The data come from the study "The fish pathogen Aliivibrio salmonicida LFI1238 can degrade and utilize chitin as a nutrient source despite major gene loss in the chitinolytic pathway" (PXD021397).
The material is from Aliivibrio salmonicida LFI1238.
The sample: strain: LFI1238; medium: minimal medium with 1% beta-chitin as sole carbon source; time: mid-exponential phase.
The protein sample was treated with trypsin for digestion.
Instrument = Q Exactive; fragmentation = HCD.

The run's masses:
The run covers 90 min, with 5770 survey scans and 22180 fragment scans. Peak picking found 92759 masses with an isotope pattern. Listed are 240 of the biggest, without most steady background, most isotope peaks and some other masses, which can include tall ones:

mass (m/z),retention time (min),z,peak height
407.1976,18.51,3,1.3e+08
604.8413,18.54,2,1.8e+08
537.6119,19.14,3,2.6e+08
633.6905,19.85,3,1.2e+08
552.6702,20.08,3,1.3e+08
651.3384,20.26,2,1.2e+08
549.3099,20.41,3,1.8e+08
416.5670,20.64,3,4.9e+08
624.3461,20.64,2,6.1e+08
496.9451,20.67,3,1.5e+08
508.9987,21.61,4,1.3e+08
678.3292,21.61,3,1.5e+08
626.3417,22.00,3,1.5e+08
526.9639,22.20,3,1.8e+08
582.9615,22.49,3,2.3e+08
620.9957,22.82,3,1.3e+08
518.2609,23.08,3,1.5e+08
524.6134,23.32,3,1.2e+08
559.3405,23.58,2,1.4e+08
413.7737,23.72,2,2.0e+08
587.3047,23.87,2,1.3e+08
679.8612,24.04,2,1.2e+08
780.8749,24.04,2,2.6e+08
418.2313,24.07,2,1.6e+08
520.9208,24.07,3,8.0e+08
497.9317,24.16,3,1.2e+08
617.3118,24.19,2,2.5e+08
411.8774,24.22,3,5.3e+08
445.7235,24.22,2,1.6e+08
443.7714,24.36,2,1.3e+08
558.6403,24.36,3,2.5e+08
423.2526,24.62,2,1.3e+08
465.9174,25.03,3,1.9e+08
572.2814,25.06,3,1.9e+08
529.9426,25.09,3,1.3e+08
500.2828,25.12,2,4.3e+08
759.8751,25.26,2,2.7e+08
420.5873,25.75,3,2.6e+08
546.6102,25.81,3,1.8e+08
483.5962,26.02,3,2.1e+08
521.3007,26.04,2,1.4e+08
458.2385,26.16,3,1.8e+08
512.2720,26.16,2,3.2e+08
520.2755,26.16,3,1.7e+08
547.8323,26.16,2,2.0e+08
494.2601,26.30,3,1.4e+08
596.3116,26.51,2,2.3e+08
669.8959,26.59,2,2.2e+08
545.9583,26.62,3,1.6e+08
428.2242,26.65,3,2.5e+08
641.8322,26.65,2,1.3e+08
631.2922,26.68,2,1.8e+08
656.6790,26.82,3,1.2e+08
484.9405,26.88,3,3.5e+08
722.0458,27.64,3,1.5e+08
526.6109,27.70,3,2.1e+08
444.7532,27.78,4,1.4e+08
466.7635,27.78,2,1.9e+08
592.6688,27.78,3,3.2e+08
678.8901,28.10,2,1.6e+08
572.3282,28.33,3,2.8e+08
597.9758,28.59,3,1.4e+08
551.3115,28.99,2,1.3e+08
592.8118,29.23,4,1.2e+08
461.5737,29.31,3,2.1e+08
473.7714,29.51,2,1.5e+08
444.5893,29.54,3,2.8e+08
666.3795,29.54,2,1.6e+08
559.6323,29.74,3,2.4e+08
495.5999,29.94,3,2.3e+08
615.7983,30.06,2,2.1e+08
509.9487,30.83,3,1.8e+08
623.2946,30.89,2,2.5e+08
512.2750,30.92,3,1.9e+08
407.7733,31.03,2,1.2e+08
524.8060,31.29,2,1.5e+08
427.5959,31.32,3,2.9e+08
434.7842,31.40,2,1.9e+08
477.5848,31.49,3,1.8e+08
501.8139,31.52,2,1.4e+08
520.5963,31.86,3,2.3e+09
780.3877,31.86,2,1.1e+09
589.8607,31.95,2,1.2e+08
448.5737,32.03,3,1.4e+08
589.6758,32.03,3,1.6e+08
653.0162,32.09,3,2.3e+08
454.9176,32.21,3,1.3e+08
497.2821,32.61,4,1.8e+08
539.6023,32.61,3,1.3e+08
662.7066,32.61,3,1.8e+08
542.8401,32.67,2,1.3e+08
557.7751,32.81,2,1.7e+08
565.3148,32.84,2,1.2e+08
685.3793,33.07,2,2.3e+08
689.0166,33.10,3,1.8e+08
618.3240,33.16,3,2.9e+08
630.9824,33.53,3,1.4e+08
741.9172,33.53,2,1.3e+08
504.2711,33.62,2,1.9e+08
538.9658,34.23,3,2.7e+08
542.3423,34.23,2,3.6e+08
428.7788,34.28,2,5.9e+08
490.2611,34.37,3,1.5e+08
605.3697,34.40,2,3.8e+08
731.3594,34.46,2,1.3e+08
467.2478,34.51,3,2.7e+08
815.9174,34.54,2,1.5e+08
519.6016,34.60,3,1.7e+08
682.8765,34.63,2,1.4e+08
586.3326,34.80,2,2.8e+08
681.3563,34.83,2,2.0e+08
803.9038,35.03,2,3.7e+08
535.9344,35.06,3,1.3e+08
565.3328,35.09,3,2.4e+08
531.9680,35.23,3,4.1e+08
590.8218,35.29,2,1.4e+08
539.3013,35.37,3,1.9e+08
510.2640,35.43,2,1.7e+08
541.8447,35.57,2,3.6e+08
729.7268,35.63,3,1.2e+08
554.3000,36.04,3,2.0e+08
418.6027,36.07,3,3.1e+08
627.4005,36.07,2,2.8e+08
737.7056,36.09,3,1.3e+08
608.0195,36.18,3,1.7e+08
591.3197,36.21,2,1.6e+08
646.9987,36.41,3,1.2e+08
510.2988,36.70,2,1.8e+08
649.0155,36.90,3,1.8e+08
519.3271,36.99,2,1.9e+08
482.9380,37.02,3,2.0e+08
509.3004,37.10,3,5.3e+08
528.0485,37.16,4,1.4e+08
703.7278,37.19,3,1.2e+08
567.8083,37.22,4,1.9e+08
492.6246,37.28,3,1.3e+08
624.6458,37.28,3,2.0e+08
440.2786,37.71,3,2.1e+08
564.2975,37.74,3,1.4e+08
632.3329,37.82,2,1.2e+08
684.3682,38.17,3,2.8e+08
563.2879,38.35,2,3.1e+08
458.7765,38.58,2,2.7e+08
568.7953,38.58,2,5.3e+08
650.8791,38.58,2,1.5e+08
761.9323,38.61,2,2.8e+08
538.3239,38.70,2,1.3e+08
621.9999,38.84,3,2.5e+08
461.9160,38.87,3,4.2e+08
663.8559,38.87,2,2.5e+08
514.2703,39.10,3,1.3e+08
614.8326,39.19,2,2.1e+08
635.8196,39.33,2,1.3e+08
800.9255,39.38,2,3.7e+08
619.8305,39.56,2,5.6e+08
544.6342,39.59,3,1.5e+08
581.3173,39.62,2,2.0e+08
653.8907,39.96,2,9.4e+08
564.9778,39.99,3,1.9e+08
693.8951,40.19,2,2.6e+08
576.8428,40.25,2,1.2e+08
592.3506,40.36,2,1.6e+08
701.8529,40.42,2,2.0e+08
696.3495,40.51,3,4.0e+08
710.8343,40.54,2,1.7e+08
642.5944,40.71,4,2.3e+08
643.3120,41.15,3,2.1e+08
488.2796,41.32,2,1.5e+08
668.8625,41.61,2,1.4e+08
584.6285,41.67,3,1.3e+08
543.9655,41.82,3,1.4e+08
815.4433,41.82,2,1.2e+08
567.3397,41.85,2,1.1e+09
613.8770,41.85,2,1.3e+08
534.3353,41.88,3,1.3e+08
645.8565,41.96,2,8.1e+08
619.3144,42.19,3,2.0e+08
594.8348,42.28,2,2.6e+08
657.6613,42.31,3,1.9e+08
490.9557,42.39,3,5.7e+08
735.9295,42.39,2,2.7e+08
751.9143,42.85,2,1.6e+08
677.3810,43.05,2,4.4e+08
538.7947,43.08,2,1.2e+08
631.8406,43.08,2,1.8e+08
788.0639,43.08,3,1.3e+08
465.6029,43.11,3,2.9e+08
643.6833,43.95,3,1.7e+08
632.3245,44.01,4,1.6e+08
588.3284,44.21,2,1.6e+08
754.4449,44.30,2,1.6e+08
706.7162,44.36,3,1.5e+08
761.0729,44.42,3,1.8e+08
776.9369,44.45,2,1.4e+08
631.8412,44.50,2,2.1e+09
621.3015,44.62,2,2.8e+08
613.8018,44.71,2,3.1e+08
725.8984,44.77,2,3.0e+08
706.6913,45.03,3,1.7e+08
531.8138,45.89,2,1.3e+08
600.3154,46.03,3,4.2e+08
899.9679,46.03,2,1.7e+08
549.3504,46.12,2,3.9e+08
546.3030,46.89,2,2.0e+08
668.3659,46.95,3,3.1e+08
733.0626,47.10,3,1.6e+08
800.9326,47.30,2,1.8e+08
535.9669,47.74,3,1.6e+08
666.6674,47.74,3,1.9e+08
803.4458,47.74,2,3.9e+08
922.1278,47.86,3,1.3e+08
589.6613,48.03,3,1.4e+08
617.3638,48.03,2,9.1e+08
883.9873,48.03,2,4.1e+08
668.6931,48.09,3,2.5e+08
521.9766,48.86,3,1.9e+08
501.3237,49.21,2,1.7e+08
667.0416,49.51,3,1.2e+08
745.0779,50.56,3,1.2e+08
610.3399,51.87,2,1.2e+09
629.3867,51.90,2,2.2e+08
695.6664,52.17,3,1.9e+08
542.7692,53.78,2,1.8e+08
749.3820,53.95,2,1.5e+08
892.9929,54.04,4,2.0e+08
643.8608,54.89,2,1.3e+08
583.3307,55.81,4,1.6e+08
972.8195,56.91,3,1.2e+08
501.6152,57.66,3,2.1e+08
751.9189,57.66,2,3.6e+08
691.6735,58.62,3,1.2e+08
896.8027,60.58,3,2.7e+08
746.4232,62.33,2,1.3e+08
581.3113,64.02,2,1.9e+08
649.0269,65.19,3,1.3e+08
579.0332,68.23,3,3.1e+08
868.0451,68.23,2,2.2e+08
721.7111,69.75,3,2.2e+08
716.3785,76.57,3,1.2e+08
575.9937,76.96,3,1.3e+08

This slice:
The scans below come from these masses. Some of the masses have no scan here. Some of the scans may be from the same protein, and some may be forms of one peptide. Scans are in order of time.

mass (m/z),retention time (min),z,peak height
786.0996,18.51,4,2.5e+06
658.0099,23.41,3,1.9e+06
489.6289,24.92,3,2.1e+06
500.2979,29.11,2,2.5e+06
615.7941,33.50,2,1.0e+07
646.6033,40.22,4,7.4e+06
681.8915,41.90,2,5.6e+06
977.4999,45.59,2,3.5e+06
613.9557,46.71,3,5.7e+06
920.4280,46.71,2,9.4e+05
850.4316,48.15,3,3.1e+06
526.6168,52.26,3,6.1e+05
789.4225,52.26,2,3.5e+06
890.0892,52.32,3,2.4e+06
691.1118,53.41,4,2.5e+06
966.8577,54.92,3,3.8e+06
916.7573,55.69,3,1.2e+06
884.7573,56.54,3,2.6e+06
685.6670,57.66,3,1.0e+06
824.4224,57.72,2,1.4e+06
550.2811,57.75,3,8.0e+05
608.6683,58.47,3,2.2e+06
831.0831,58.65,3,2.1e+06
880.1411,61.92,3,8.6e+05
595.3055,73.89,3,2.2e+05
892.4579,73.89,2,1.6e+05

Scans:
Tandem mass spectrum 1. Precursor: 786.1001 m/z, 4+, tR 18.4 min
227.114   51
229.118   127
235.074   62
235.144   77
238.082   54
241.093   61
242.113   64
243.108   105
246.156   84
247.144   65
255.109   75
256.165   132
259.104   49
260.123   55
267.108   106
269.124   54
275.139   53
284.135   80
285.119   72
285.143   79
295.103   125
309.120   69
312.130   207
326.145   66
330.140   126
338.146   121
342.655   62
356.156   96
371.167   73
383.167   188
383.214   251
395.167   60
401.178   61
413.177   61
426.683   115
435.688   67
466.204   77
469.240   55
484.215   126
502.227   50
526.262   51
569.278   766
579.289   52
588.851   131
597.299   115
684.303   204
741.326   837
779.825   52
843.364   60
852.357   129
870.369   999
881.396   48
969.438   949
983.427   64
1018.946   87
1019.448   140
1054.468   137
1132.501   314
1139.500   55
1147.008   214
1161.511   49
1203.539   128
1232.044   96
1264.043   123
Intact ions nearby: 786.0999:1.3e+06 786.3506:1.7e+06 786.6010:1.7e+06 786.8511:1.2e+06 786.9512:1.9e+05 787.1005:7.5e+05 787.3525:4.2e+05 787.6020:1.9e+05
Rank 1: none found

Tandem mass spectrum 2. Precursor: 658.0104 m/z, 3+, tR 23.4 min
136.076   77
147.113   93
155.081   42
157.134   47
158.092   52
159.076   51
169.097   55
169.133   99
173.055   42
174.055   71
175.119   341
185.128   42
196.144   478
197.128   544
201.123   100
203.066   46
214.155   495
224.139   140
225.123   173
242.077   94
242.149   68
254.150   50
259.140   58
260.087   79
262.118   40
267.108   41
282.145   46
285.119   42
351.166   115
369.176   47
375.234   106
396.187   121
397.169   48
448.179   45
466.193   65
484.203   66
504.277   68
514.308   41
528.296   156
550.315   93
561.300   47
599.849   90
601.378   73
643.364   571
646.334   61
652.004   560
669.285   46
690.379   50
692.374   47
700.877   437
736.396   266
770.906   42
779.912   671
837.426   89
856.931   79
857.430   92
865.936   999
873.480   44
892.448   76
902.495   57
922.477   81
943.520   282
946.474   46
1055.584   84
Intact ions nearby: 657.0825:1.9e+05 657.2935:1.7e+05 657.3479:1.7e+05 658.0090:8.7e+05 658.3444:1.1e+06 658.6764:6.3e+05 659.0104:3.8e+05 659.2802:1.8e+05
Rank 1: QIGDSADSVRPGVSVEVTR (prob. 99%)
Source protein: Aldehyde dehydrogenase (VSAL_I0877, B6EHY3)
Fragment ions:
* 155.081 = int(PG)
* 158.092 = y1-NH3+
* 159.076 = int(SA)
* 173.055 = int(GD)
* 175.119 = y1+
* 201.123 = int(VT)
* 203.066 = int(DS)
* 214.155 = a2+
* 224.139 = b2-H2O+
* 225.123 = b2-NH3+
* 242.077 = int(GDS-H2O)
* 242.149 = b2+
* 254.150 = int(PGV)
* 259.140 = y2-NH3+
* 260.087 = int(GDS)
* 282.145 = b3-NH3+
* 375.234 = y3+
* 396.187 = b4-H2O+
* 397.169 = b4-NH3+
* 484.203 = b5-NH3+
* 504.277 = y4+
* 550.315 = y10++
* 599.849 = y11++
* 643.364 = y12++
* 652.004 = parent-H2O+++
* 669.285 = b7-H2O+
* 690.379 = y6+
* 700.877 = y13++
* 736.396 = y14++
* 770.906 = y15-H2O++
* 779.912 = y15++
* 837.426 = y16++
* 856.931 = y17-H2O++
* 857.430 = y17-NH3++
* 865.936 = y17++
* 922.477 = y18++
* 943.520 = y9+

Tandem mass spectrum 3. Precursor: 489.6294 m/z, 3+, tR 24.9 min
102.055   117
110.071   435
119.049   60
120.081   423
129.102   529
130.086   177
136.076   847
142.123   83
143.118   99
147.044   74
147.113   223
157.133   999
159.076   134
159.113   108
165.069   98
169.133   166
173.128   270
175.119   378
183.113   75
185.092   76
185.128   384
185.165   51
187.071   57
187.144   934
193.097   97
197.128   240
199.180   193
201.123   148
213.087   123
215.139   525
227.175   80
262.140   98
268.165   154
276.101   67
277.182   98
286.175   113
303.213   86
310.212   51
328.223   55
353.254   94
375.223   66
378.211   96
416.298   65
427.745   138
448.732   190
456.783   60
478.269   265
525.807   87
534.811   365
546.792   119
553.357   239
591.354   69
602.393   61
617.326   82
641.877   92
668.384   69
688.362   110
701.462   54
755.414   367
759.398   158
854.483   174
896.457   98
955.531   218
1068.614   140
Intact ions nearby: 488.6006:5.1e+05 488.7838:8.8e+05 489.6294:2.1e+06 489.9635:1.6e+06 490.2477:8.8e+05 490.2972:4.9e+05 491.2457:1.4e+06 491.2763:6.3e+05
Rank 1: ALTILTVSDHIKR (prob. 99%)
Source protein: Purine nucleoside phosphorylase DeoD-type (deoD, B6ER81)
Fragment ions:
* 110.071 = immonium H
* 157.133 = a2+
* 173.128 = int(TV-CO)
* 175.119 = y1+
* 183.113 = int(TV-H2O)
* 185.128 = b2+
* 187.144 = int(LT-CO)
* 197.128 = int(LT-H2O)
* 199.180 = int(IL-CO)
* 201.123 = int(TV)
* 215.139 = int(LT)
* 227.175 = int(IL)
* 268.165 = b3-H2O+
* 277.182 = y4++
* 286.175 = b3+
* 303.213 = y2+
* 310.212 = int(LTI-H2O)
* 328.223 = int(LTI)
* 378.211 = y6++
* 416.298 = y3+
* 427.745 = y7++
* 478.269 = y8++
* 525.807 = y9-H2O++
* 534.811 = y9++
* 553.357 = y4+
* 591.354 = y10++
* 641.877 = y11++
* 668.384 = y5+
* 755.414 = y6+
* 854.483 = y7+
* 955.531 = y8+
* 1068.614 = y9+
Probable second peptide in the scan: YPDPVHAAEIAER/3 at m/z 489.91, with y5+ 617.326, y6+ 688.362, y7+ 759.398, y8+ 896.457

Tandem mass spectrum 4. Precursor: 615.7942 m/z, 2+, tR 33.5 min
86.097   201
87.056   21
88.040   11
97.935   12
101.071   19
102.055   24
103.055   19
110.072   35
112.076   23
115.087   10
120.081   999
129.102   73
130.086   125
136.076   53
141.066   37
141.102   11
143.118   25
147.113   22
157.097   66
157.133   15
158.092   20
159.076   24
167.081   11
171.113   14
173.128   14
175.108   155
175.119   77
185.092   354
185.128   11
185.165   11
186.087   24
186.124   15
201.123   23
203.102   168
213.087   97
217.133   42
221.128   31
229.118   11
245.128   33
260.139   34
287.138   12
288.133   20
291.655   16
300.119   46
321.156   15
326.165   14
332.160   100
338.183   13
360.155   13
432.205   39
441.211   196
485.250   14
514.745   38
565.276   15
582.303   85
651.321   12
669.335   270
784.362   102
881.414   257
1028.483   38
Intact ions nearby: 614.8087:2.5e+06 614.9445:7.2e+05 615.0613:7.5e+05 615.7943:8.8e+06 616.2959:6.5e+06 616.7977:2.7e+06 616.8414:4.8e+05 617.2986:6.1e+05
Rank 1: TTFPDSPFYR (prob. 99%)
Source protein: Zinc ribbon-containing protein (VSAL_I0991, B6EIN3)
Fragment ions:
* 88.040 = immonium D
* 120.081 = immonium F
* 136.076 = immonium Y
* 158.092 = y1-NH3+
* 175.108 = a2+
* 175.119 = y1+
* 185.092 = b2-H2O+
* 203.102 = b2+
* 213.087 = int(PD)
* 217.133 = int(FP-CO)
* 245.128 = int(FP)
* 300.119 = int(PDS)
* 321.156 = y2-NH3+
* 326.165 = y5-H2O++
* 332.160 = b3-H2O+
* 338.183 = y2+
* 360.155 = int(FPD)
* 432.205 = y7-H2O++
* 441.211 = y7++
* 485.250 = y3+
* 514.745 = y8++
* 582.303 = y4+
* 651.321 = y5-H2O+
* 669.335 = y5+
* 784.362 = y6+
* 881.414 = y7+
* 1028.483 = y8+

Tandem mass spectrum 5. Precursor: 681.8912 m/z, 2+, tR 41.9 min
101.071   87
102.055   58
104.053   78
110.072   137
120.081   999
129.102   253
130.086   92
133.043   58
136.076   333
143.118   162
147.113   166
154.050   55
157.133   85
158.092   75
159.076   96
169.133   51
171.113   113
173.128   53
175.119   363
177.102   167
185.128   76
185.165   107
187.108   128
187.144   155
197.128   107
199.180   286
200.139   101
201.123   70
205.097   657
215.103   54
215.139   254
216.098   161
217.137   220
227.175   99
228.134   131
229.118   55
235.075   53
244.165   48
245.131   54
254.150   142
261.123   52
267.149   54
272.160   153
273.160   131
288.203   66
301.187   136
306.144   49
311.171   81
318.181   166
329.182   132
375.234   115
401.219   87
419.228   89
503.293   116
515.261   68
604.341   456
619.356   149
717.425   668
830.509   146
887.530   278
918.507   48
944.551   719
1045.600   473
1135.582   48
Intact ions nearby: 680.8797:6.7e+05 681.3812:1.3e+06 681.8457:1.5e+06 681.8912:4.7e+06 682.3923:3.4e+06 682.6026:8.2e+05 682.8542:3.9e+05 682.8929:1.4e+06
Rank 1: FGLTGGIITQSLR (prob. 99%)
Source protein: Aldehyde dehydrogenase (VSAL_I0877, B6EHY3)
Fragment ions:
* 101.071 = immonium Q
* 120.081 = immonium F
* 143.118 = int(GL-CO)
* 158.092 = y1-NH3+
* 159.076 = int(TG)
* 171.113 = int(GL)
* 173.128 = int(SL-CO)
* 175.119 = y1+
* 177.102 = a2+
* 187.144 = int(LT-CO)
* 197.128 = int(LT-H2O)
* 199.180 = int(II-CO)
* 201.123 = int(SL)
* 205.097 = b2+
* 215.139 = int(LT)
* 216.098 = int(QS)
* 227.175 = int(II)
* 228.134 = int(GGI)
* 254.150 = int(GLT-H2O)
* 272.160 = int(GLT)
* 288.203 = y2+
* 311.171 = int(QSL-H2O)
* 318.181 = b3+
* 329.182 = int(QSL)
* 375.234 = y3+
* 401.219 = b4-H2O+
* 419.228 = b4+
* 503.293 = y4+
* 515.261 = b6-H2O+
* 604.341 = y5+
* 717.425 = y6+
* 830.509 = y7+
* 887.530 = y8+
* 944.551 = y9+
* 1045.600 = y10+

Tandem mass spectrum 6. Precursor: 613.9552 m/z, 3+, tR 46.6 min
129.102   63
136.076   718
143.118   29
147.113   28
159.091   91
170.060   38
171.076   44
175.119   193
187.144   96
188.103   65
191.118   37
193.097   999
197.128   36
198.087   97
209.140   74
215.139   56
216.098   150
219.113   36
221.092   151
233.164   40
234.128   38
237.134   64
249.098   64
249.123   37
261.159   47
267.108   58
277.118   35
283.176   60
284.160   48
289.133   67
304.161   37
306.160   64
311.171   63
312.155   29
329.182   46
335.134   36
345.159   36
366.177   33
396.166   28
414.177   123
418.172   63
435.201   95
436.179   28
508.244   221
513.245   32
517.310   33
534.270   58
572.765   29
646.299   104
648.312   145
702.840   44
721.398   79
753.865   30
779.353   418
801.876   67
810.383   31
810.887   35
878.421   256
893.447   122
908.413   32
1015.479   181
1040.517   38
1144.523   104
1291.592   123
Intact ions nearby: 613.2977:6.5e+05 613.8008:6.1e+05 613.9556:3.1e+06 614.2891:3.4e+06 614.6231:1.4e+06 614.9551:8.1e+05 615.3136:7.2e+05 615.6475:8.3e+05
Rank 1: GYNTIFEHVMNVMER (prob. 99%)
Source protein: Zinc ribbon-containing protein (VSAL_I0991, B6EIN3)
Fragment ions:
* 136.076 = immonium Y
* 175.119 = y1+
* 187.144 = int(TI-CO)
* 188.103 = int(NT-CO)
* 193.097 = a2+
* 197.128 = int(TI-H2O)
* 198.087 = int(NT-H2O)
* 209.140 = int(HV-CO)
* 215.139 = int(TI)
* 216.098 = int(NT)
* 221.092 = b2+
* 233.164 = int(IF-CO)
* 237.134 = int(HV)
* 249.098 = int(EH-H2O)
* 249.123 = int(FE-CO)
* 261.159 = int(IF)
* 267.108 = int(EH)
* 277.118 = int(FE)
* 304.161 = y2+
* 311.171 = int(NTI-H2O)
* 329.182 = int(NTI)
* 335.134 = b3+
* 345.159 = int(VMN)
* 366.177 = int(EHV)
* 396.166 = int(FEH-H2O)
* 414.177 = int(FEH)
* 418.172 = b4-H2O+
* 435.201 = y3+
* 436.179 = b4+
* 508.244 = y8++
* 513.245 = int(FEHV)
* 534.270 = y4+
* 572.765 = y9++
* 646.299 = y10++
* 648.312 = y5+
* 702.840 = y11++
* 779.353 = y6+
* 801.876 = y13-NH3++
* 810.383 = y13++
* 810.887 = y13++ iso1
* 878.421 = y7+
* 1015.479 = y8+
* 1144.523 = y9+
* 1291.592 = y10+

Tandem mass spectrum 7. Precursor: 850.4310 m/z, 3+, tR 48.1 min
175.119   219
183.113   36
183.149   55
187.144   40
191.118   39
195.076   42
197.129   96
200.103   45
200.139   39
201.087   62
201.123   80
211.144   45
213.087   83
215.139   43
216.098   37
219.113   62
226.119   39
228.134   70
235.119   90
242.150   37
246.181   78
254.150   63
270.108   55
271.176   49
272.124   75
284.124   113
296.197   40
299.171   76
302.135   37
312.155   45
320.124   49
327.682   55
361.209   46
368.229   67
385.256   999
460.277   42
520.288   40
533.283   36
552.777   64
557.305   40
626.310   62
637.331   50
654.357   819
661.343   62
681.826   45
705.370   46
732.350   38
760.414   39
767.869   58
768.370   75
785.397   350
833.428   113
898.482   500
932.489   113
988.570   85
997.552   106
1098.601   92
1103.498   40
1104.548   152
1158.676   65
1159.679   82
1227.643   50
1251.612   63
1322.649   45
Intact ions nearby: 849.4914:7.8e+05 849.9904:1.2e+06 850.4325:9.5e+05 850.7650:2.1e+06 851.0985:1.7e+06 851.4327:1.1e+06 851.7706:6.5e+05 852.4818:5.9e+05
Rank 1: ATPHINAQVGDFAETVLMPGDPLR (prob. 99%)
Source protein: Purine nucleoside phosphorylase DeoD-type (deoD, B6ER81)
Fragment ions:
* 175.119 = y1+
* 183.113 = int(TV-H2O)
* 183.149 = int(PL-CO)
* 191.118 = int(FA-CO)
* 200.103 = int(AQ)
* 200.139 = int(IN-CO)
* 201.087 = int(AE)
* 201.123 = int(TV)
* 211.144 = int(PL)
* 213.087 = int(DP)
* 219.113 = int(FA)
* 228.134 = int(IN)
* 235.119 = int(PH)
* 242.150 = a3+
* 270.108 = int(PGD)
* 271.176 = y2-NH3+
* 272.124 = int(VGD)
* 284.124 = int(AET-H2O)
* 299.171 = int(INA)
* 302.135 = int(AET)
* 320.124 = int(GDF)
* 327.682 = y6++
* 368.229 = y3-NH3+
* 385.256 = y3+
* 520.288 = b5+
* 533.283 = int(PHINA)
* 552.777 = b11++
* 557.305 = y5+
* 626.310 = b12++
* 637.331 = y6-NH3+
* 654.357 = y6+
* 661.343 = int(PHINAQ)
* 705.370 = b7+
* 767.869 = b15-H2O++
* 768.370 = y7-NH3+
* 785.397 = y7+
* 833.428 = b8+
* 898.482 = y8+
* 932.489 = b9+
* 997.552 = y9+
* 1098.601 = y10+
* 1104.548 = b11+
* 1227.643 = y11+
* 1251.612 = b12+
* 1322.649 = b13+
Probable second peptide in the scan: LGIGAQGLGGLTTVVDVK/2 at m/z 849.49, with y2+ 246.181, y3+ 361.209, y4+ 460.277, y10+ 988.570, y12+ 1158.676

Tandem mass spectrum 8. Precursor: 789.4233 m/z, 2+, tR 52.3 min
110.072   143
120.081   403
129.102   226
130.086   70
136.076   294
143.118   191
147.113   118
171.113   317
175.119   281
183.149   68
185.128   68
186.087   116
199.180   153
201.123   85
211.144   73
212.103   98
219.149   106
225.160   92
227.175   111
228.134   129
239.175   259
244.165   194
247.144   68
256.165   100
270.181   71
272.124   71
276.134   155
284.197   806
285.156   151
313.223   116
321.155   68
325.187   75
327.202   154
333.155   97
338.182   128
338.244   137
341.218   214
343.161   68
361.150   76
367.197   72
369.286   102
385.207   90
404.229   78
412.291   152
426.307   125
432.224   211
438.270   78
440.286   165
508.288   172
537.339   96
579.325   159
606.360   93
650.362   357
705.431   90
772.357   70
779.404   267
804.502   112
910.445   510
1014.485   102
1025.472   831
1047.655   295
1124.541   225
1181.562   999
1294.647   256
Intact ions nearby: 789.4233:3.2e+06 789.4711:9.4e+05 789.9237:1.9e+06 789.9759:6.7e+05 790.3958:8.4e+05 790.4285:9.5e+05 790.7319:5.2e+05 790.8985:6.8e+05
Rank 1: LGILGVDMEAAGIYR (prob. 99%)
Source protein: Purine nucleoside phosphorylase DeoD-type (deoD, B6ER81)
Fragment ions:
* 136.076 = immonium Y
* 143.118 = a2+
* 171.113 = b2+
* 175.119 = y1+
* 199.180 = int(IL-CO)
* 227.175 = int(IL)
* 270.181 = int(LGV)
* 272.124 = int(GVD)
* 284.197 = b3+
* 321.155 = y2-NH3+
* 338.182 = y2+
* 341.218 = int(GILG)
* 385.207 = int(LGVD)
* 508.288 = y4+
* 579.325 = y5+
* 650.362 = y6+
* 779.404 = y7+
* 910.445 = y8+
* 1025.472 = y9+
* 1124.541 = y10+
* 1181.562 = y11+
* 1294.647 = y12+

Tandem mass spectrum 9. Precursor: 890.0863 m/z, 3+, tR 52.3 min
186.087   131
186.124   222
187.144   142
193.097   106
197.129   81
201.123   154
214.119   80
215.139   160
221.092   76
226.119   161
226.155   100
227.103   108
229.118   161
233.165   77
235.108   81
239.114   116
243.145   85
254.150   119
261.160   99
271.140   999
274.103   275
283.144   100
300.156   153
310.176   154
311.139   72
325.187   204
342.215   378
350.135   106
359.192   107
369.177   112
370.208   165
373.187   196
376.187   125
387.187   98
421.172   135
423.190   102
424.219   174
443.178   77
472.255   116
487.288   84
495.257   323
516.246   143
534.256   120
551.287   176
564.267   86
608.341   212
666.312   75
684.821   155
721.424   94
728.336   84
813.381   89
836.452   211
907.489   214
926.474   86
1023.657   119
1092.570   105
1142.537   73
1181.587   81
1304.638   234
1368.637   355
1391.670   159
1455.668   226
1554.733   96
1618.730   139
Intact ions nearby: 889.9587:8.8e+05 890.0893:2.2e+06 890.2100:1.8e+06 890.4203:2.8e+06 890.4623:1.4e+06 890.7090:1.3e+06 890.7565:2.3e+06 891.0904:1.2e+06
Rank 1: VGNVFSADLFYSPETDLFDKM(+15.99)EK (prob. 99%)
Source protein: Purine nucleoside phosphorylase DeoD-type (deoD, B6ER81)
Fragment ions:
* 243.145 = a3+
* 271.140 = b3+
* 274.103 = int(SAD)
* 300.156 = int(ADL)
* 342.215 = a4+
* 359.192 = y3-CH4SO+
* 370.208 = b4+
* 376.187 = int(DLF)
* 387.187 = int(SADL)
* 421.172 = int(FSAD)
* 423.190 = y3+
* 443.178 = int(PETD)
* 487.288 = y4-CH4SO+
* 534.256 = y4-NH3+
* 551.287 = y4+
* 666.312 = y5+
* 684.821 = y11++
* 728.336 = y12++
* 813.381 = y6+
* 1142.537 = y9+
* 1304.638 = y11-CH4SO+
* 1368.637 = y11+
* 1391.670 = y12-CH4SO+
* 1455.668 = y12+
* 1554.733 = y13-CH4SO+
* 1618.730 = y13+

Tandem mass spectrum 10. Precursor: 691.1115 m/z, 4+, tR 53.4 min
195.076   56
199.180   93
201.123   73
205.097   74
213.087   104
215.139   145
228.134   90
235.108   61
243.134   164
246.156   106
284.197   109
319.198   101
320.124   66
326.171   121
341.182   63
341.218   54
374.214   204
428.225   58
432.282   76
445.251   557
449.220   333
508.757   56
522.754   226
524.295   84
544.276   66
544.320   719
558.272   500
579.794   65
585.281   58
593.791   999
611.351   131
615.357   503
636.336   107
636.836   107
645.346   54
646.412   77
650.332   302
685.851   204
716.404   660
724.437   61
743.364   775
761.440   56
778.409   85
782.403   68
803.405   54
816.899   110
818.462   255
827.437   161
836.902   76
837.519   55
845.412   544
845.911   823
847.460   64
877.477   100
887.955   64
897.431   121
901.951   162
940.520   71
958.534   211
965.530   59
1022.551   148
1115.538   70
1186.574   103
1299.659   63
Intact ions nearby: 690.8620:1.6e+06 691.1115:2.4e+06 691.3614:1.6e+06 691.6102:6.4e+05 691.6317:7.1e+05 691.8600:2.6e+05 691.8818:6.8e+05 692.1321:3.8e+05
Rank 1: IRFNNHDFAAIADFGLLETAVAQAR isolated at M+1 (prob. 99%)
Source protein: Purine nucleoside phosphorylase DeoD-type (deoD, B6ER81)
Fragment ions:
* 205.097 = int(FG)
* 215.139 = int(LE-CO)
* 243.134 = int(LE)
* 246.156 = y2+
* 284.197 = int(GLL)
* 320.124 = int(DFG)
* 374.214 = y3+
* 428.225 = y4-NH3+
* 445.251 = y4+
* 449.220 = b7++
* 522.754 = b8++
* 544.320 = y5+
* 558.272 = b9++
* 585.281 = b10-NH3++
* 593.791 = b10++
* 615.357 = y6+
* 645.346 = b5+
* 650.332 = b11++
* 685.851 = b12++
* 716.404 = y7+
* 743.364 = b13++
* 782.403 = b6+
* 816.899 = b14++
* 827.437 = y8-H2O+
* 836.902 = b15-NH3++
* 845.412 = b15++
* 845.911 = b15++ iso1
* 897.431 = b7+
* 901.951 = b16++
* 940.520 = y9-H2O+
* 958.534 = y9+
* 1115.538 = b9+
* 1186.574 = b10+
* 1299.659 = b11+

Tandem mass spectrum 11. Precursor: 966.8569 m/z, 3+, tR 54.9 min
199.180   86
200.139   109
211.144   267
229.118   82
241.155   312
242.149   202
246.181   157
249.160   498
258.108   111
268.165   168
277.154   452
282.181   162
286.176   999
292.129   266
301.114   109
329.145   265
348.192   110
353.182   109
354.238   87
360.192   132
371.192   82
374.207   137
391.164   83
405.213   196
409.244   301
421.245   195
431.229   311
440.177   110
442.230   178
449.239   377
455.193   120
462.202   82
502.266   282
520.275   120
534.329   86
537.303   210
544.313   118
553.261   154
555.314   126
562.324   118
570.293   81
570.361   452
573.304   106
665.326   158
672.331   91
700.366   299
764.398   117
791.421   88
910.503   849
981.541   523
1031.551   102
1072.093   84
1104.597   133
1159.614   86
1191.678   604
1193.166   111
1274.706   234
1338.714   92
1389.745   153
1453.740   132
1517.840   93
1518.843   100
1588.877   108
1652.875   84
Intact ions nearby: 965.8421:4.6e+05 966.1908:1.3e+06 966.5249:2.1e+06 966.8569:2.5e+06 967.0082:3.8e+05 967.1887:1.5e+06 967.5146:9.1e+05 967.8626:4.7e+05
Rank 1: unknown

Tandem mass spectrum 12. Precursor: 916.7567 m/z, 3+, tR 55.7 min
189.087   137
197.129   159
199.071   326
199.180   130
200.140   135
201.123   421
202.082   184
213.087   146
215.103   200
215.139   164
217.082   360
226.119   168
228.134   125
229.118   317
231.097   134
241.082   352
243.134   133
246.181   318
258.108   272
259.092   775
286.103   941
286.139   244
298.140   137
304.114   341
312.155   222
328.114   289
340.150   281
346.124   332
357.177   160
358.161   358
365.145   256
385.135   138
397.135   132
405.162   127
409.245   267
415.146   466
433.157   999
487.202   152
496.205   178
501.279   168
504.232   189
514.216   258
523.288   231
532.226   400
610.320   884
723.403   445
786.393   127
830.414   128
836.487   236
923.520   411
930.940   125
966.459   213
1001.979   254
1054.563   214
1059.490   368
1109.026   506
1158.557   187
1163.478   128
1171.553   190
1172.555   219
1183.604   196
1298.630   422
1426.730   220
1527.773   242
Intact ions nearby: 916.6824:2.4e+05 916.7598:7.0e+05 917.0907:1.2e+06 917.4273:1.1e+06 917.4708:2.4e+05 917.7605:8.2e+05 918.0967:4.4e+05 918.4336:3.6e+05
Rank 1: SSEEVVDAASDMTKDEMSLISNYVK (prob. 95%)
Source protein: Zinc ribbon-containing protein (VSAL_I0991, B6EIN3)
Fragment ions:
* 189.087 = int(SE-CO)
* 199.071 = int(SE-H2O)
* 201.123 = int(SL)
* 202.082 = int(SN)
* 215.103 = int(VD)
* 217.082 = int(SE)
* 229.118 = int(EV)
* 231.097 = int(EE-CO)
* 241.082 = int(EE-H2O)
* 246.181 = y2+
* 258.108 = int(DAA)
* 259.092 = int(EE)
* 286.103 = b3-H2O+
* 286.139 = int(VDA)
* 304.114 = b3+
* 328.114 = int(SEE-H2O)
* 340.150 = int(EEV-H2O)
* 346.124 = int(SEE)
* 357.177 = int(VDAA)
* 358.161 = int(EEV)
* 365.145 = int(SNY)
* 405.162 = a4+
* 409.245 = y3+
* 415.146 = b4-H2O+
* 433.157 = b4+
* 504.232 = a5+
* 514.216 = b5-H2O+
* 523.288 = y4+
* 532.226 = b5+
* 610.320 = y5+
* 723.403 = y6+
* 836.487 = y7+
* 923.520 = y8+
* 930.940 = y16++
* 966.459 = y17++
* 1001.979 = y18++
* 1054.563 = y9+
* 1059.490 = y19++
* 1109.026 = y20++
* 1158.557 = y21++
* 1183.604 = y10+
* 1298.630 = y11+
* 1426.730 = y12+
* 1527.773 = y13+

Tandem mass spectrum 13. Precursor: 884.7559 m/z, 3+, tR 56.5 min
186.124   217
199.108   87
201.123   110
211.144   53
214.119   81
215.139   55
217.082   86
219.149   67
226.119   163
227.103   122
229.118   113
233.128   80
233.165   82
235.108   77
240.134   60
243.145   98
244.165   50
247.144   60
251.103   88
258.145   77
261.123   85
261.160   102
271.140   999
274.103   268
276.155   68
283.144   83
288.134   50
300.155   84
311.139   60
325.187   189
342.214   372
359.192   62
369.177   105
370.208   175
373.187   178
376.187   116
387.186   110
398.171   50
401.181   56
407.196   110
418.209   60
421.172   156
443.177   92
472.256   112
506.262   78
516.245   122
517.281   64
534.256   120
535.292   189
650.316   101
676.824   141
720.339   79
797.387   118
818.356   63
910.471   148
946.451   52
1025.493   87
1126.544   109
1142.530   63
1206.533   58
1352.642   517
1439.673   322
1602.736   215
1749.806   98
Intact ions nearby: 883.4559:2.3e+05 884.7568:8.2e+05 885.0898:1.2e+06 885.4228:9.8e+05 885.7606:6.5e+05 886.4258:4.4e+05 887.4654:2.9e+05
Against scan 9, the neutral mass is about 15.99 Da lighter. Recurring here: that scan's b3+ and b4+. Moved by the same mass: that scan's y3+ to 407.196, y4+ to 535.292, y5+ to 650.316, y6+ to 797.387, y9+ to 1126.544.
Rank 1: VGNVFSADLFYSPETDLFDKMEK (prob. 99%)
Source protein: Purine nucleoside phosphorylase DeoD-type (deoD, B6ER81)
Fragment ions:
* 186.124 = int(NV-CO)
* 199.108 = int(PE-CO)
* 201.123 = int(DL-CO)
* 214.119 = int(NV)
* 217.082 = int(TD)
* 219.149 = int(VF-CO)
* 227.103 = int(PE)
* 229.118 = int(DL)
* 233.165 = int(LF-CO)
* 235.108 = int(FS)
* 243.145 = a3+
* 247.144 = int(VF)
* 251.103 = int(YS)
* 258.145 = y2-H2O+
* 261.160 = int(LF)
* 271.140 = b3+
* 274.103 = int(SAD)
* 276.155 = y2+
* 283.144 = int(FY-CO)
* 300.155 = int(ADL)
* 311.139 = int(FY)
* 342.214 = a4+
* 370.208 = b4+
* 376.187 = int(DLF)
* 387.186 = int(SADL)
* 398.171 = int(FYS)
* 407.196 = y3+
* 418.209 = int(GNVF)
* 421.172 = int(FSAD)
* 443.177 = int(PETD)
* 517.281 = b5+
* 535.292 = y4+
* 650.316 = y5+
* 676.824 = y11++
* 720.339 = y12++
* 797.387 = y6+
* 910.471 = y7+
* 1025.493 = y8+
* 1126.544 = y9+
* 1352.642 = y11+
* 1439.673 = y12+
* 1602.736 = y13+
* 1749.806 = y14+

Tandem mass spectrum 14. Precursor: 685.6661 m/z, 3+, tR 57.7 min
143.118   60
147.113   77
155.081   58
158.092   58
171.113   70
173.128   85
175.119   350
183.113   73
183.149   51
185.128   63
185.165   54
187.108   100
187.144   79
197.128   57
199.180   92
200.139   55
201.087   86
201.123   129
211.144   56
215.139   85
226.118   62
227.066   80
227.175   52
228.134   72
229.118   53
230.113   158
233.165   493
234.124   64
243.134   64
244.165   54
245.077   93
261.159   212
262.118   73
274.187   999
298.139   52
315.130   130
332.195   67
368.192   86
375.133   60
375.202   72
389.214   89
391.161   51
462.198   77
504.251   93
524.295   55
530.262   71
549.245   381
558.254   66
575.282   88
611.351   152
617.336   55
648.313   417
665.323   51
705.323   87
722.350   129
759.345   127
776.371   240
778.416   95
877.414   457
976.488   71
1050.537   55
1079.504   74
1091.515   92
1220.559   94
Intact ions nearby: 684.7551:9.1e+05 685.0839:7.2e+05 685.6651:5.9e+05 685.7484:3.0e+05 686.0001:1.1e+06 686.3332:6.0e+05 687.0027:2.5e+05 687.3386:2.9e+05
Rank 1: FIAENFLEDVTQVC(+57.02)DVR (prob. 99%)
Source protein: Purine nucleoside phosphorylase DeoD-type (deoD, B6ER81)
Fragment ions:
* 158.092 = y1-NH3+
* 173.128 = int(VT-CO)
* 175.119 = y1+
* 183.113 = int(VT-H2O)
* 185.128 = int(IA)
* 200.139 = int(QV-CO)
* 201.087 = int(AE)
* 201.123 = int(VT)
* 215.139 = int(LE-CO)
* 227.066 = int(ED-H2O)
* 228.134 = int(QV)
* 230.113 = int(TQ)
* 233.165 = a2+
* 234.124 = int(NF-CO)
* 243.134 = int(LE)
* 245.077 = int(ED)
* 261.159 = b2+
* 262.118 = int(NF)
* 274.187 = y2+
* 315.130 = int(AEN)
* 332.195 = b3+
* 375.133 = int(VC(+57.02)D)
* 375.202 = int(NFL)
* 389.214 = y3+
* 391.161 = int(ENF)
* 462.198 = int(AENF)
* 549.245 = y4+
* 558.254 = b5-NH3+
* 575.282 = b5+
* 648.313 = y5+
* 705.323 = b6-NH3+
* 722.350 = b6+
* 759.345 = y6-NH3+
* 776.371 = y6+
* 877.414 = y7+
* 976.488 = y8+
* 1079.504 = b9+
* 1091.515 = y9+
* 1220.559 = y10+

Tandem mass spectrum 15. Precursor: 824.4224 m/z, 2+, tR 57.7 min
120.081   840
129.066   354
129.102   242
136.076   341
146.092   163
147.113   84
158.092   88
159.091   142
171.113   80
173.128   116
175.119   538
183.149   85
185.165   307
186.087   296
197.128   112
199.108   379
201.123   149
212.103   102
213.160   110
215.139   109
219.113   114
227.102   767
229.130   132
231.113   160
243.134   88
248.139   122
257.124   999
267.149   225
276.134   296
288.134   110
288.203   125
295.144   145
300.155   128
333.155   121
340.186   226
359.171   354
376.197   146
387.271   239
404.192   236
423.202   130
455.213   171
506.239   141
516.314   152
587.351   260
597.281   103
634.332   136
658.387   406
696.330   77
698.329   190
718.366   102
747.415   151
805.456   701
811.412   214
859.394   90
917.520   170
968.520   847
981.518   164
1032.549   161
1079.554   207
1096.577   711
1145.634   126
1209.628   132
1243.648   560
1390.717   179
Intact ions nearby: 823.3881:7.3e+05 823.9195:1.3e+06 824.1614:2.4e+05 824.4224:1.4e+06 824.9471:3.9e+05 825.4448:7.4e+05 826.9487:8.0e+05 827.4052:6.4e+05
Rank 1: AGQFFQYFAAEVLR isolated at M+1 (prob. 99%)
Source protein: Aldehyde dehydrogenase (VSAL_I0877, B6EHY3)
Fragment ions:
* 120.081 = immonium F
* 129.066 = b2+
* 136.076 = immonium Y
* 158.092 = y1-NH3+
* 175.119 = y1+
* 185.165 = int(VL-CO)
* 186.087 = int(GQ)
* 213.160 = int(VL)
* 219.113 = int(FA)
* 229.130 = a3+
* 248.139 = int(QF-CO)
* 257.124 = b3+
* 267.149 = int(FF-CO)
* 276.134 = int(QF)
* 288.203 = y2+
* 295.144 = int(FF)
* 300.155 = int(AEV)
* 333.155 = int(GQF)
* 376.197 = a4+
* 387.271 = y3+
* 404.192 = b4+
* 423.202 = int(QFF)
* 516.314 = y4+
* 587.351 = y5+
* 658.387 = y6+
* 805.456 = y7+
* 968.520 = y8+
* 1079.554 = y9-NH3+
* 1096.577 = y9+
* 1243.648 = y10+
* 1390.717 = y11+

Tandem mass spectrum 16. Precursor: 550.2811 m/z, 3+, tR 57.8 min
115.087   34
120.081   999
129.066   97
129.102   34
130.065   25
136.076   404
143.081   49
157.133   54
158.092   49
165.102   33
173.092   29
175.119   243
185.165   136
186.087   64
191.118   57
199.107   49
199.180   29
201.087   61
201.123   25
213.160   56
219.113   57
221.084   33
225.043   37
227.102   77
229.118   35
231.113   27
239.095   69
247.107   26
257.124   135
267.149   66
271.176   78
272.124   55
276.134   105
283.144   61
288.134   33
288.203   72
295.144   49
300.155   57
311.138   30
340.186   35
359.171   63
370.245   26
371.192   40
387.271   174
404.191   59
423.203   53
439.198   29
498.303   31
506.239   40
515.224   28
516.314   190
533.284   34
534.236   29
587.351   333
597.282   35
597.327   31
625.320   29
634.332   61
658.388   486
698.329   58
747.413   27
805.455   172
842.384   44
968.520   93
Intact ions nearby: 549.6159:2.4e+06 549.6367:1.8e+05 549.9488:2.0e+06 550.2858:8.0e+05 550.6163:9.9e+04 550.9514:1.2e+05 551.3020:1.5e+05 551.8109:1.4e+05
Rank 1: AGQFFQYFAAEVLR isolated at M+2 (prob. 85%)
Source protein: Aldehyde dehydrogenase (VSAL_I0877, B6EHY3)
Fragment ions:
* 115.087 = int(AA-CO)
* 120.081 = immonium F
* 129.066 = b2+
* 136.076 = immonium Y
* 143.081 = int(AA)
* 158.092 = y1-NH3+
* 173.092 = int(AE-CO)
* 175.119 = y1+
* 185.165 = int(VL-CO)
* 186.087 = int(GQ)
* 191.118 = int(FA-CO)
* 201.087 = int(AE)
* 201.123 = int(EV-CO)
* 213.160 = int(VL)
* 219.113 = int(FA)
* 229.118 = int(EV)
* 257.124 = b3+
* 267.149 = int(FF-CO)
* 271.176 = y2-NH3+
* 272.124 = int(AAE)
* 276.134 = int(QF)
* 283.144 = int(YF-CO)
* 288.203 = y2+
* 295.144 = int(FF)
* 300.155 = int(AEV)
* 311.138 = int(YF)
* 370.245 = y3-NH3+
* 371.192 = int(AAEV)
* 387.271 = y3+
* 404.191 = b4+
* 423.203 = int(QFF)
* 439.198 = int(FQY)
* 498.303 = y4-H2O+
* 516.314 = y4+
* 534.236 = b5-NH3+
* 587.351 = y5+
* 658.388 = y6+
* 805.455 = y7+
* 842.384 = b7+
* 968.520 = y8+

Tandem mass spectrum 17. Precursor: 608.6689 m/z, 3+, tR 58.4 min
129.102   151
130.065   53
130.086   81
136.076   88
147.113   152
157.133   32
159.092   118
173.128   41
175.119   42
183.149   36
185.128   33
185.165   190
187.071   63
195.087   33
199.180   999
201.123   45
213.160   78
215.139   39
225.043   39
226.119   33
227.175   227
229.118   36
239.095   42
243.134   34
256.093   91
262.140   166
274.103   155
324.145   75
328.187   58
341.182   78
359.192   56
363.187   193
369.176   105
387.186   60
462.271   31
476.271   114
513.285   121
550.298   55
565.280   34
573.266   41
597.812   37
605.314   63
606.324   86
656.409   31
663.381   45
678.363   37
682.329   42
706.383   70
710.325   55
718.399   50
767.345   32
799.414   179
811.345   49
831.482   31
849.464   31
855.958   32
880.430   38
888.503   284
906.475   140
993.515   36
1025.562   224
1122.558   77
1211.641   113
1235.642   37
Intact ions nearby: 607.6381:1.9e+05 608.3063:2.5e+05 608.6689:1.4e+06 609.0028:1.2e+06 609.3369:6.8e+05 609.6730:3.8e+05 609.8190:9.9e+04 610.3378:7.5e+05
Rank 1: LIADSIWHGLLEITDK (prob. 99%)
Source protein: Zinc ribbon-containing protein (VSAL_I0991, B6EIN3)
Fragment ions:
* 129.102 = y1-H2O+
* 130.086 = y1-NH3+
* 147.113 = y1+
* 157.133 = int(IA-CO)
* 159.092 = immonium W
* 173.128 = int(SI-CO)
* 185.128 = int(IA)
* 187.071 = int(AD)
* 195.087 = int(HG)
* 199.180 = a2+
* 201.123 = int(SI)
* 215.139 = int(IT)
* 227.175 = b2+
* 243.134 = int(LE)
* 256.093 = int(ADS-H2O)
* 262.140 = y2+
* 274.103 = int(ADS)
* 324.145 = int(WH)
* 363.187 = y3+
* 387.186 = int(IADS)
* 476.271 = y4+
* 513.285 = y9++
* 597.812 = y10-NH3++
* 605.314 = y5+
* 606.324 = y10++
* 706.383 = y12++
* 718.399 = y6+
* 799.414 = y14++
* 831.482 = y7+
* 855.958 = y15++
* 888.503 = y8+
* 993.515 = b9+
* 1025.562 = y9+
* 1211.641 = y10+

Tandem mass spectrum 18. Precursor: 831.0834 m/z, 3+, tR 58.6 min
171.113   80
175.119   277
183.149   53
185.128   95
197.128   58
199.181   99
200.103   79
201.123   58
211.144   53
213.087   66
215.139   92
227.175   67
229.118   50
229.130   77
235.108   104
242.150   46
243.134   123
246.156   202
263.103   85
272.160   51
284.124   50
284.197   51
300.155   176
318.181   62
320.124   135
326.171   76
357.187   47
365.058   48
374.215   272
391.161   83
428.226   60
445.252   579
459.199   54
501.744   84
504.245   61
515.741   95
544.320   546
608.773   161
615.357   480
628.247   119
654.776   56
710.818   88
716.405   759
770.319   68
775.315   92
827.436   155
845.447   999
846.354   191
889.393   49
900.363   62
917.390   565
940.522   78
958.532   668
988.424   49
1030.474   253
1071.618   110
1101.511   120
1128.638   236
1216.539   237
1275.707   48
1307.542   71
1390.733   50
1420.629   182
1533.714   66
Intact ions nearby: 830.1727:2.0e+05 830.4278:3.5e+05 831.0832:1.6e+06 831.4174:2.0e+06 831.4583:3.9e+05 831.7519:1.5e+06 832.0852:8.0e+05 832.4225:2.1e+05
Rank 1: FNNHDFAAIADFGLLETAVAQAR (prob. 99%)
Source protein: Purine nucleoside phosphorylase DeoD-type (deoD, B6ER81)
Fragment ions:
* 171.113 = int(GL)
* 175.119 = y1+
* 185.128 = int(AI)
* 199.181 = int(LL-CO)
* 200.103 = int(AQ)
* 215.139 = int(LE-CO)
* 227.175 = int(LL)
* 229.130 = y2-NH3+
* 235.108 = int(DF-CO)
* 242.150 = int(AVA)
* 243.134 = int(LE)
* 246.156 = y2+
* 263.103 = int(DF)
* 272.160 = int(TAV)
* 284.197 = int(GLL)
* 300.155 = int(IAD)
* 318.181 = int(FGL)
* 320.124 = int(DFG)
* 357.187 = y3-NH3+
* 374.215 = y3+
* 391.161 = int(ADFG)
* 428.226 = y4-NH3+
* 445.252 = y4+
* 459.199 = b8++
* 515.741 = b9++
* 544.320 = y5+
* 608.773 = b11++
* 615.357 = y6+
* 628.247 = b5+
* 710.818 = b13++
* 716.405 = y7+
* 775.315 = b6+
* 827.436 = y8-H2O+
* 845.447 = y8+
* 846.354 = b7+
* 889.393 = a8+
* 900.363 = b8-NH3+
* 917.390 = b8+
* 940.522 = y9-H2O+
* 958.532 = y9+
* 1030.474 = b9+
* 1071.618 = y10+
* 1101.511 = b10+
* 1128.638 = y11+
* 1216.539 = b11+
* 1275.707 = y12+
* 1390.733 = y13+
* 1420.629 = b13+
* 1533.714 = b14+

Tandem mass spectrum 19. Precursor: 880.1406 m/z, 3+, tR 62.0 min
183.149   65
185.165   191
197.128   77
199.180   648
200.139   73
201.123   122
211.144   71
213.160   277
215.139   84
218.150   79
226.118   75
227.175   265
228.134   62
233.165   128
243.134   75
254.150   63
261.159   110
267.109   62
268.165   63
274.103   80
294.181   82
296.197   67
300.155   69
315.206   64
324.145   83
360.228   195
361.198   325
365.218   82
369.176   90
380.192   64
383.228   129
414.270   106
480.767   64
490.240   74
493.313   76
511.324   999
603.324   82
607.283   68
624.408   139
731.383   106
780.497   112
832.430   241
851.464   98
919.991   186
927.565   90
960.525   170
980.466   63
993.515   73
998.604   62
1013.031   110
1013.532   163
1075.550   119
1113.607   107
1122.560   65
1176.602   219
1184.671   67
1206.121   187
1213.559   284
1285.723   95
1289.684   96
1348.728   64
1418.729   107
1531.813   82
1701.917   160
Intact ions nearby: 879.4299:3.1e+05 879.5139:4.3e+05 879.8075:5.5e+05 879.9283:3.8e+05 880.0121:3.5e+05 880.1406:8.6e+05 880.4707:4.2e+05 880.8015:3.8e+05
Rank 1: LIADSIWHGLLEITDKTQLEWR isolated at M+1 (prob. 99%)
Source protein: Zinc ribbon-containing protein (VSAL_I0991, B6EIN3)
Fragment ions:
* 197.128 = int(IT-H2O)
* 199.180 = a2+
* 201.123 = int(SI)
* 215.139 = int(IT)
* 227.175 = b2+
* 243.134 = int(LE)
* 274.103 = int(ADS)
* 300.155 = int(IAD)
* 324.145 = int(WH)
* 361.198 = y2+
* 480.767 = y7++
* 490.240 = y3+
* 603.324 = y4+
* 731.383 = y5+
* 832.430 = y6+
* 851.464 = y14++
* 919.991 = y15++
* 960.525 = y7+
* 993.515 = b9+
* 1013.031 = y16++
* 1013.532 = y16++ iso1
* 1075.550 = y8+
* 1176.602 = y9+
* 1206.121 = y20++
* 1289.684 = y10+
* 1348.728 = b12+
* 1418.729 = y11+
* 1531.813 = y12+
* 1701.917 = y14+

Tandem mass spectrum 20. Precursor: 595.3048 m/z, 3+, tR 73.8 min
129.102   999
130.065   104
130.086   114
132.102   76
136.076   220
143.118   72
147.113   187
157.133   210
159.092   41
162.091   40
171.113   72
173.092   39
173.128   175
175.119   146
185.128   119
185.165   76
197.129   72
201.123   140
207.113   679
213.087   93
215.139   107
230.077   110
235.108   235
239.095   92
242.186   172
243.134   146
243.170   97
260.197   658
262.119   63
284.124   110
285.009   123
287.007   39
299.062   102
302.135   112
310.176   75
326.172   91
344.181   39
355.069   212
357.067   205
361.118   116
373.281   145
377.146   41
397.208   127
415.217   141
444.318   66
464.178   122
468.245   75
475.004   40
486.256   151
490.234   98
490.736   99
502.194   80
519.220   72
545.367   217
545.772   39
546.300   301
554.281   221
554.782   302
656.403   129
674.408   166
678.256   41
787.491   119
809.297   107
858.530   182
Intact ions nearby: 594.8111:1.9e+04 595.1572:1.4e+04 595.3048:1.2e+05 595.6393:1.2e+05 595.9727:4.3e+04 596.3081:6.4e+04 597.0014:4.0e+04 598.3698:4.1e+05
Rank 1: SFNDMMTVALETAIKL (prob. 99%)
Source protein: Purine nucleoside phosphorylase DeoD-type (deoD, B6ER81)
Fragment ions:
* 132.102 = y1+
* 207.113 = a2+
* 235.108 = b2+
* 242.186 = y2-H2O+
* 243.170 = y2-NH3+
* 260.197 = y2+
* 284.124 = int(ETA-H2O)
* 302.135 = int(ETA)
* 326.172 = int(LET-H2O)
* 344.181 = int(LET)
* 361.118 = int(NDM)
* 373.281 = y3+
* 377.146 = int(FND)
* 415.217 = int(ALET)
* 444.318 = y4+
* 464.178 = b4+
* 545.367 = y5+
* 656.403 = y6-H2O+
* 674.408 = y6+
* 787.491 = y7+
* 809.297 = b7-H2O+
* 858.530 = y8+

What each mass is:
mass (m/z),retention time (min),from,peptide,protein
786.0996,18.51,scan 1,unknown,-
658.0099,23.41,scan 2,QIGDSADSVRPGVSVEVTR,Aldehyde dehydrogenase (B6EHY3)
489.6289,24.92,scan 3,ALTILTVSDHIKR,deoD
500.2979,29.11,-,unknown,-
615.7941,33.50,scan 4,TTFPDSPFYR,Zinc ribbon-containing protein (B6EIN3)
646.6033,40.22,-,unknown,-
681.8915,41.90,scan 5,FGLTGGIITQSLR,Aldehyde dehydrogenase (B6EHY3)
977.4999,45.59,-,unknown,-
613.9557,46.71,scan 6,GYNTIFEHVMNVMER,Zinc ribbon-containing protein (B6EIN3)
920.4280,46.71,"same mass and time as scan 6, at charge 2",GYNTIFEHVMNVMER,Zinc ribbon-containing protein (B6EIN3)
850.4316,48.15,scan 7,ATPHINAQVGDFAETVLMPGDPLR,deoD
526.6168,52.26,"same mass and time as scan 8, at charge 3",LGILGVDMEAAGIYR,deoD
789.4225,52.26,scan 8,LGILGVDMEAAGIYR,deoD
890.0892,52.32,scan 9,VGNVFSADLFYSPETDLFDKM(+15.99)EK,deoD
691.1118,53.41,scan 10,IRFNNHDFAAIADFGLLETAVAQAR isolated at M+1,deoD
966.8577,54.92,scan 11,unknown,-
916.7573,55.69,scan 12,SSEEVVDAASDMTKDEMSLISNYVK,Zinc ribbon-containing protein (B6EIN3)
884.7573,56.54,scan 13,VGNVFSADLFYSPETDLFDKMEK,deoD
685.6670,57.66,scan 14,FIAENFLEDVTQVC(+57.02)DVR,deoD
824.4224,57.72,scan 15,AGQFFQYFAAEVLR isolated at M+1,Aldehyde dehydrogenase (B6EHY3)
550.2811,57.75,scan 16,AGQFFQYFAAEVLR isolated at M+2,Aldehyde dehydrogenase (B6EHY3)
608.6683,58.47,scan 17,LIADSIWHGLLEITDK,Zinc ribbon-containing protein (B6EIN3)
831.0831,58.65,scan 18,FNNHDFAAIADFGLLETAVAQAR,deoD
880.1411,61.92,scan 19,LIADSIWHGLLEITDKTQLEWR isolated at M+1,Zinc ribbon-containing protein (B6EIN3)
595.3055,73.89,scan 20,SFNDMMTVALETAIKL,deoD
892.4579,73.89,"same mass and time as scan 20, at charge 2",SFNDMMTVALETAIKL,deoD

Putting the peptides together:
- Scans 2, 5, 15 and 16: 3 peptides of Aldehyde dehydrogenase (VSAL_I0877, B6EHY3). These scans cover residues 112-144 and 414-426 of its 487 residues.
- Scans 3, 7, 8, 9, 10, 13, 14, 18 and 20: 8 peptides of Purine nucleoside phosphorylase DeoD-type (deoD, B6ER81). These scans cover residues 2-25, 28-44, 119-143, 151-188, 197-209 and 221-236 of its 236 residues.
- Scans 4, 6, 12, 17 and 19: 5 peptides of Zinc ribbon-containing protein (VSAL_I0991, B6EIN3). These scans cover residues 7-21, 32-56 and 71-102 of its 160 residues.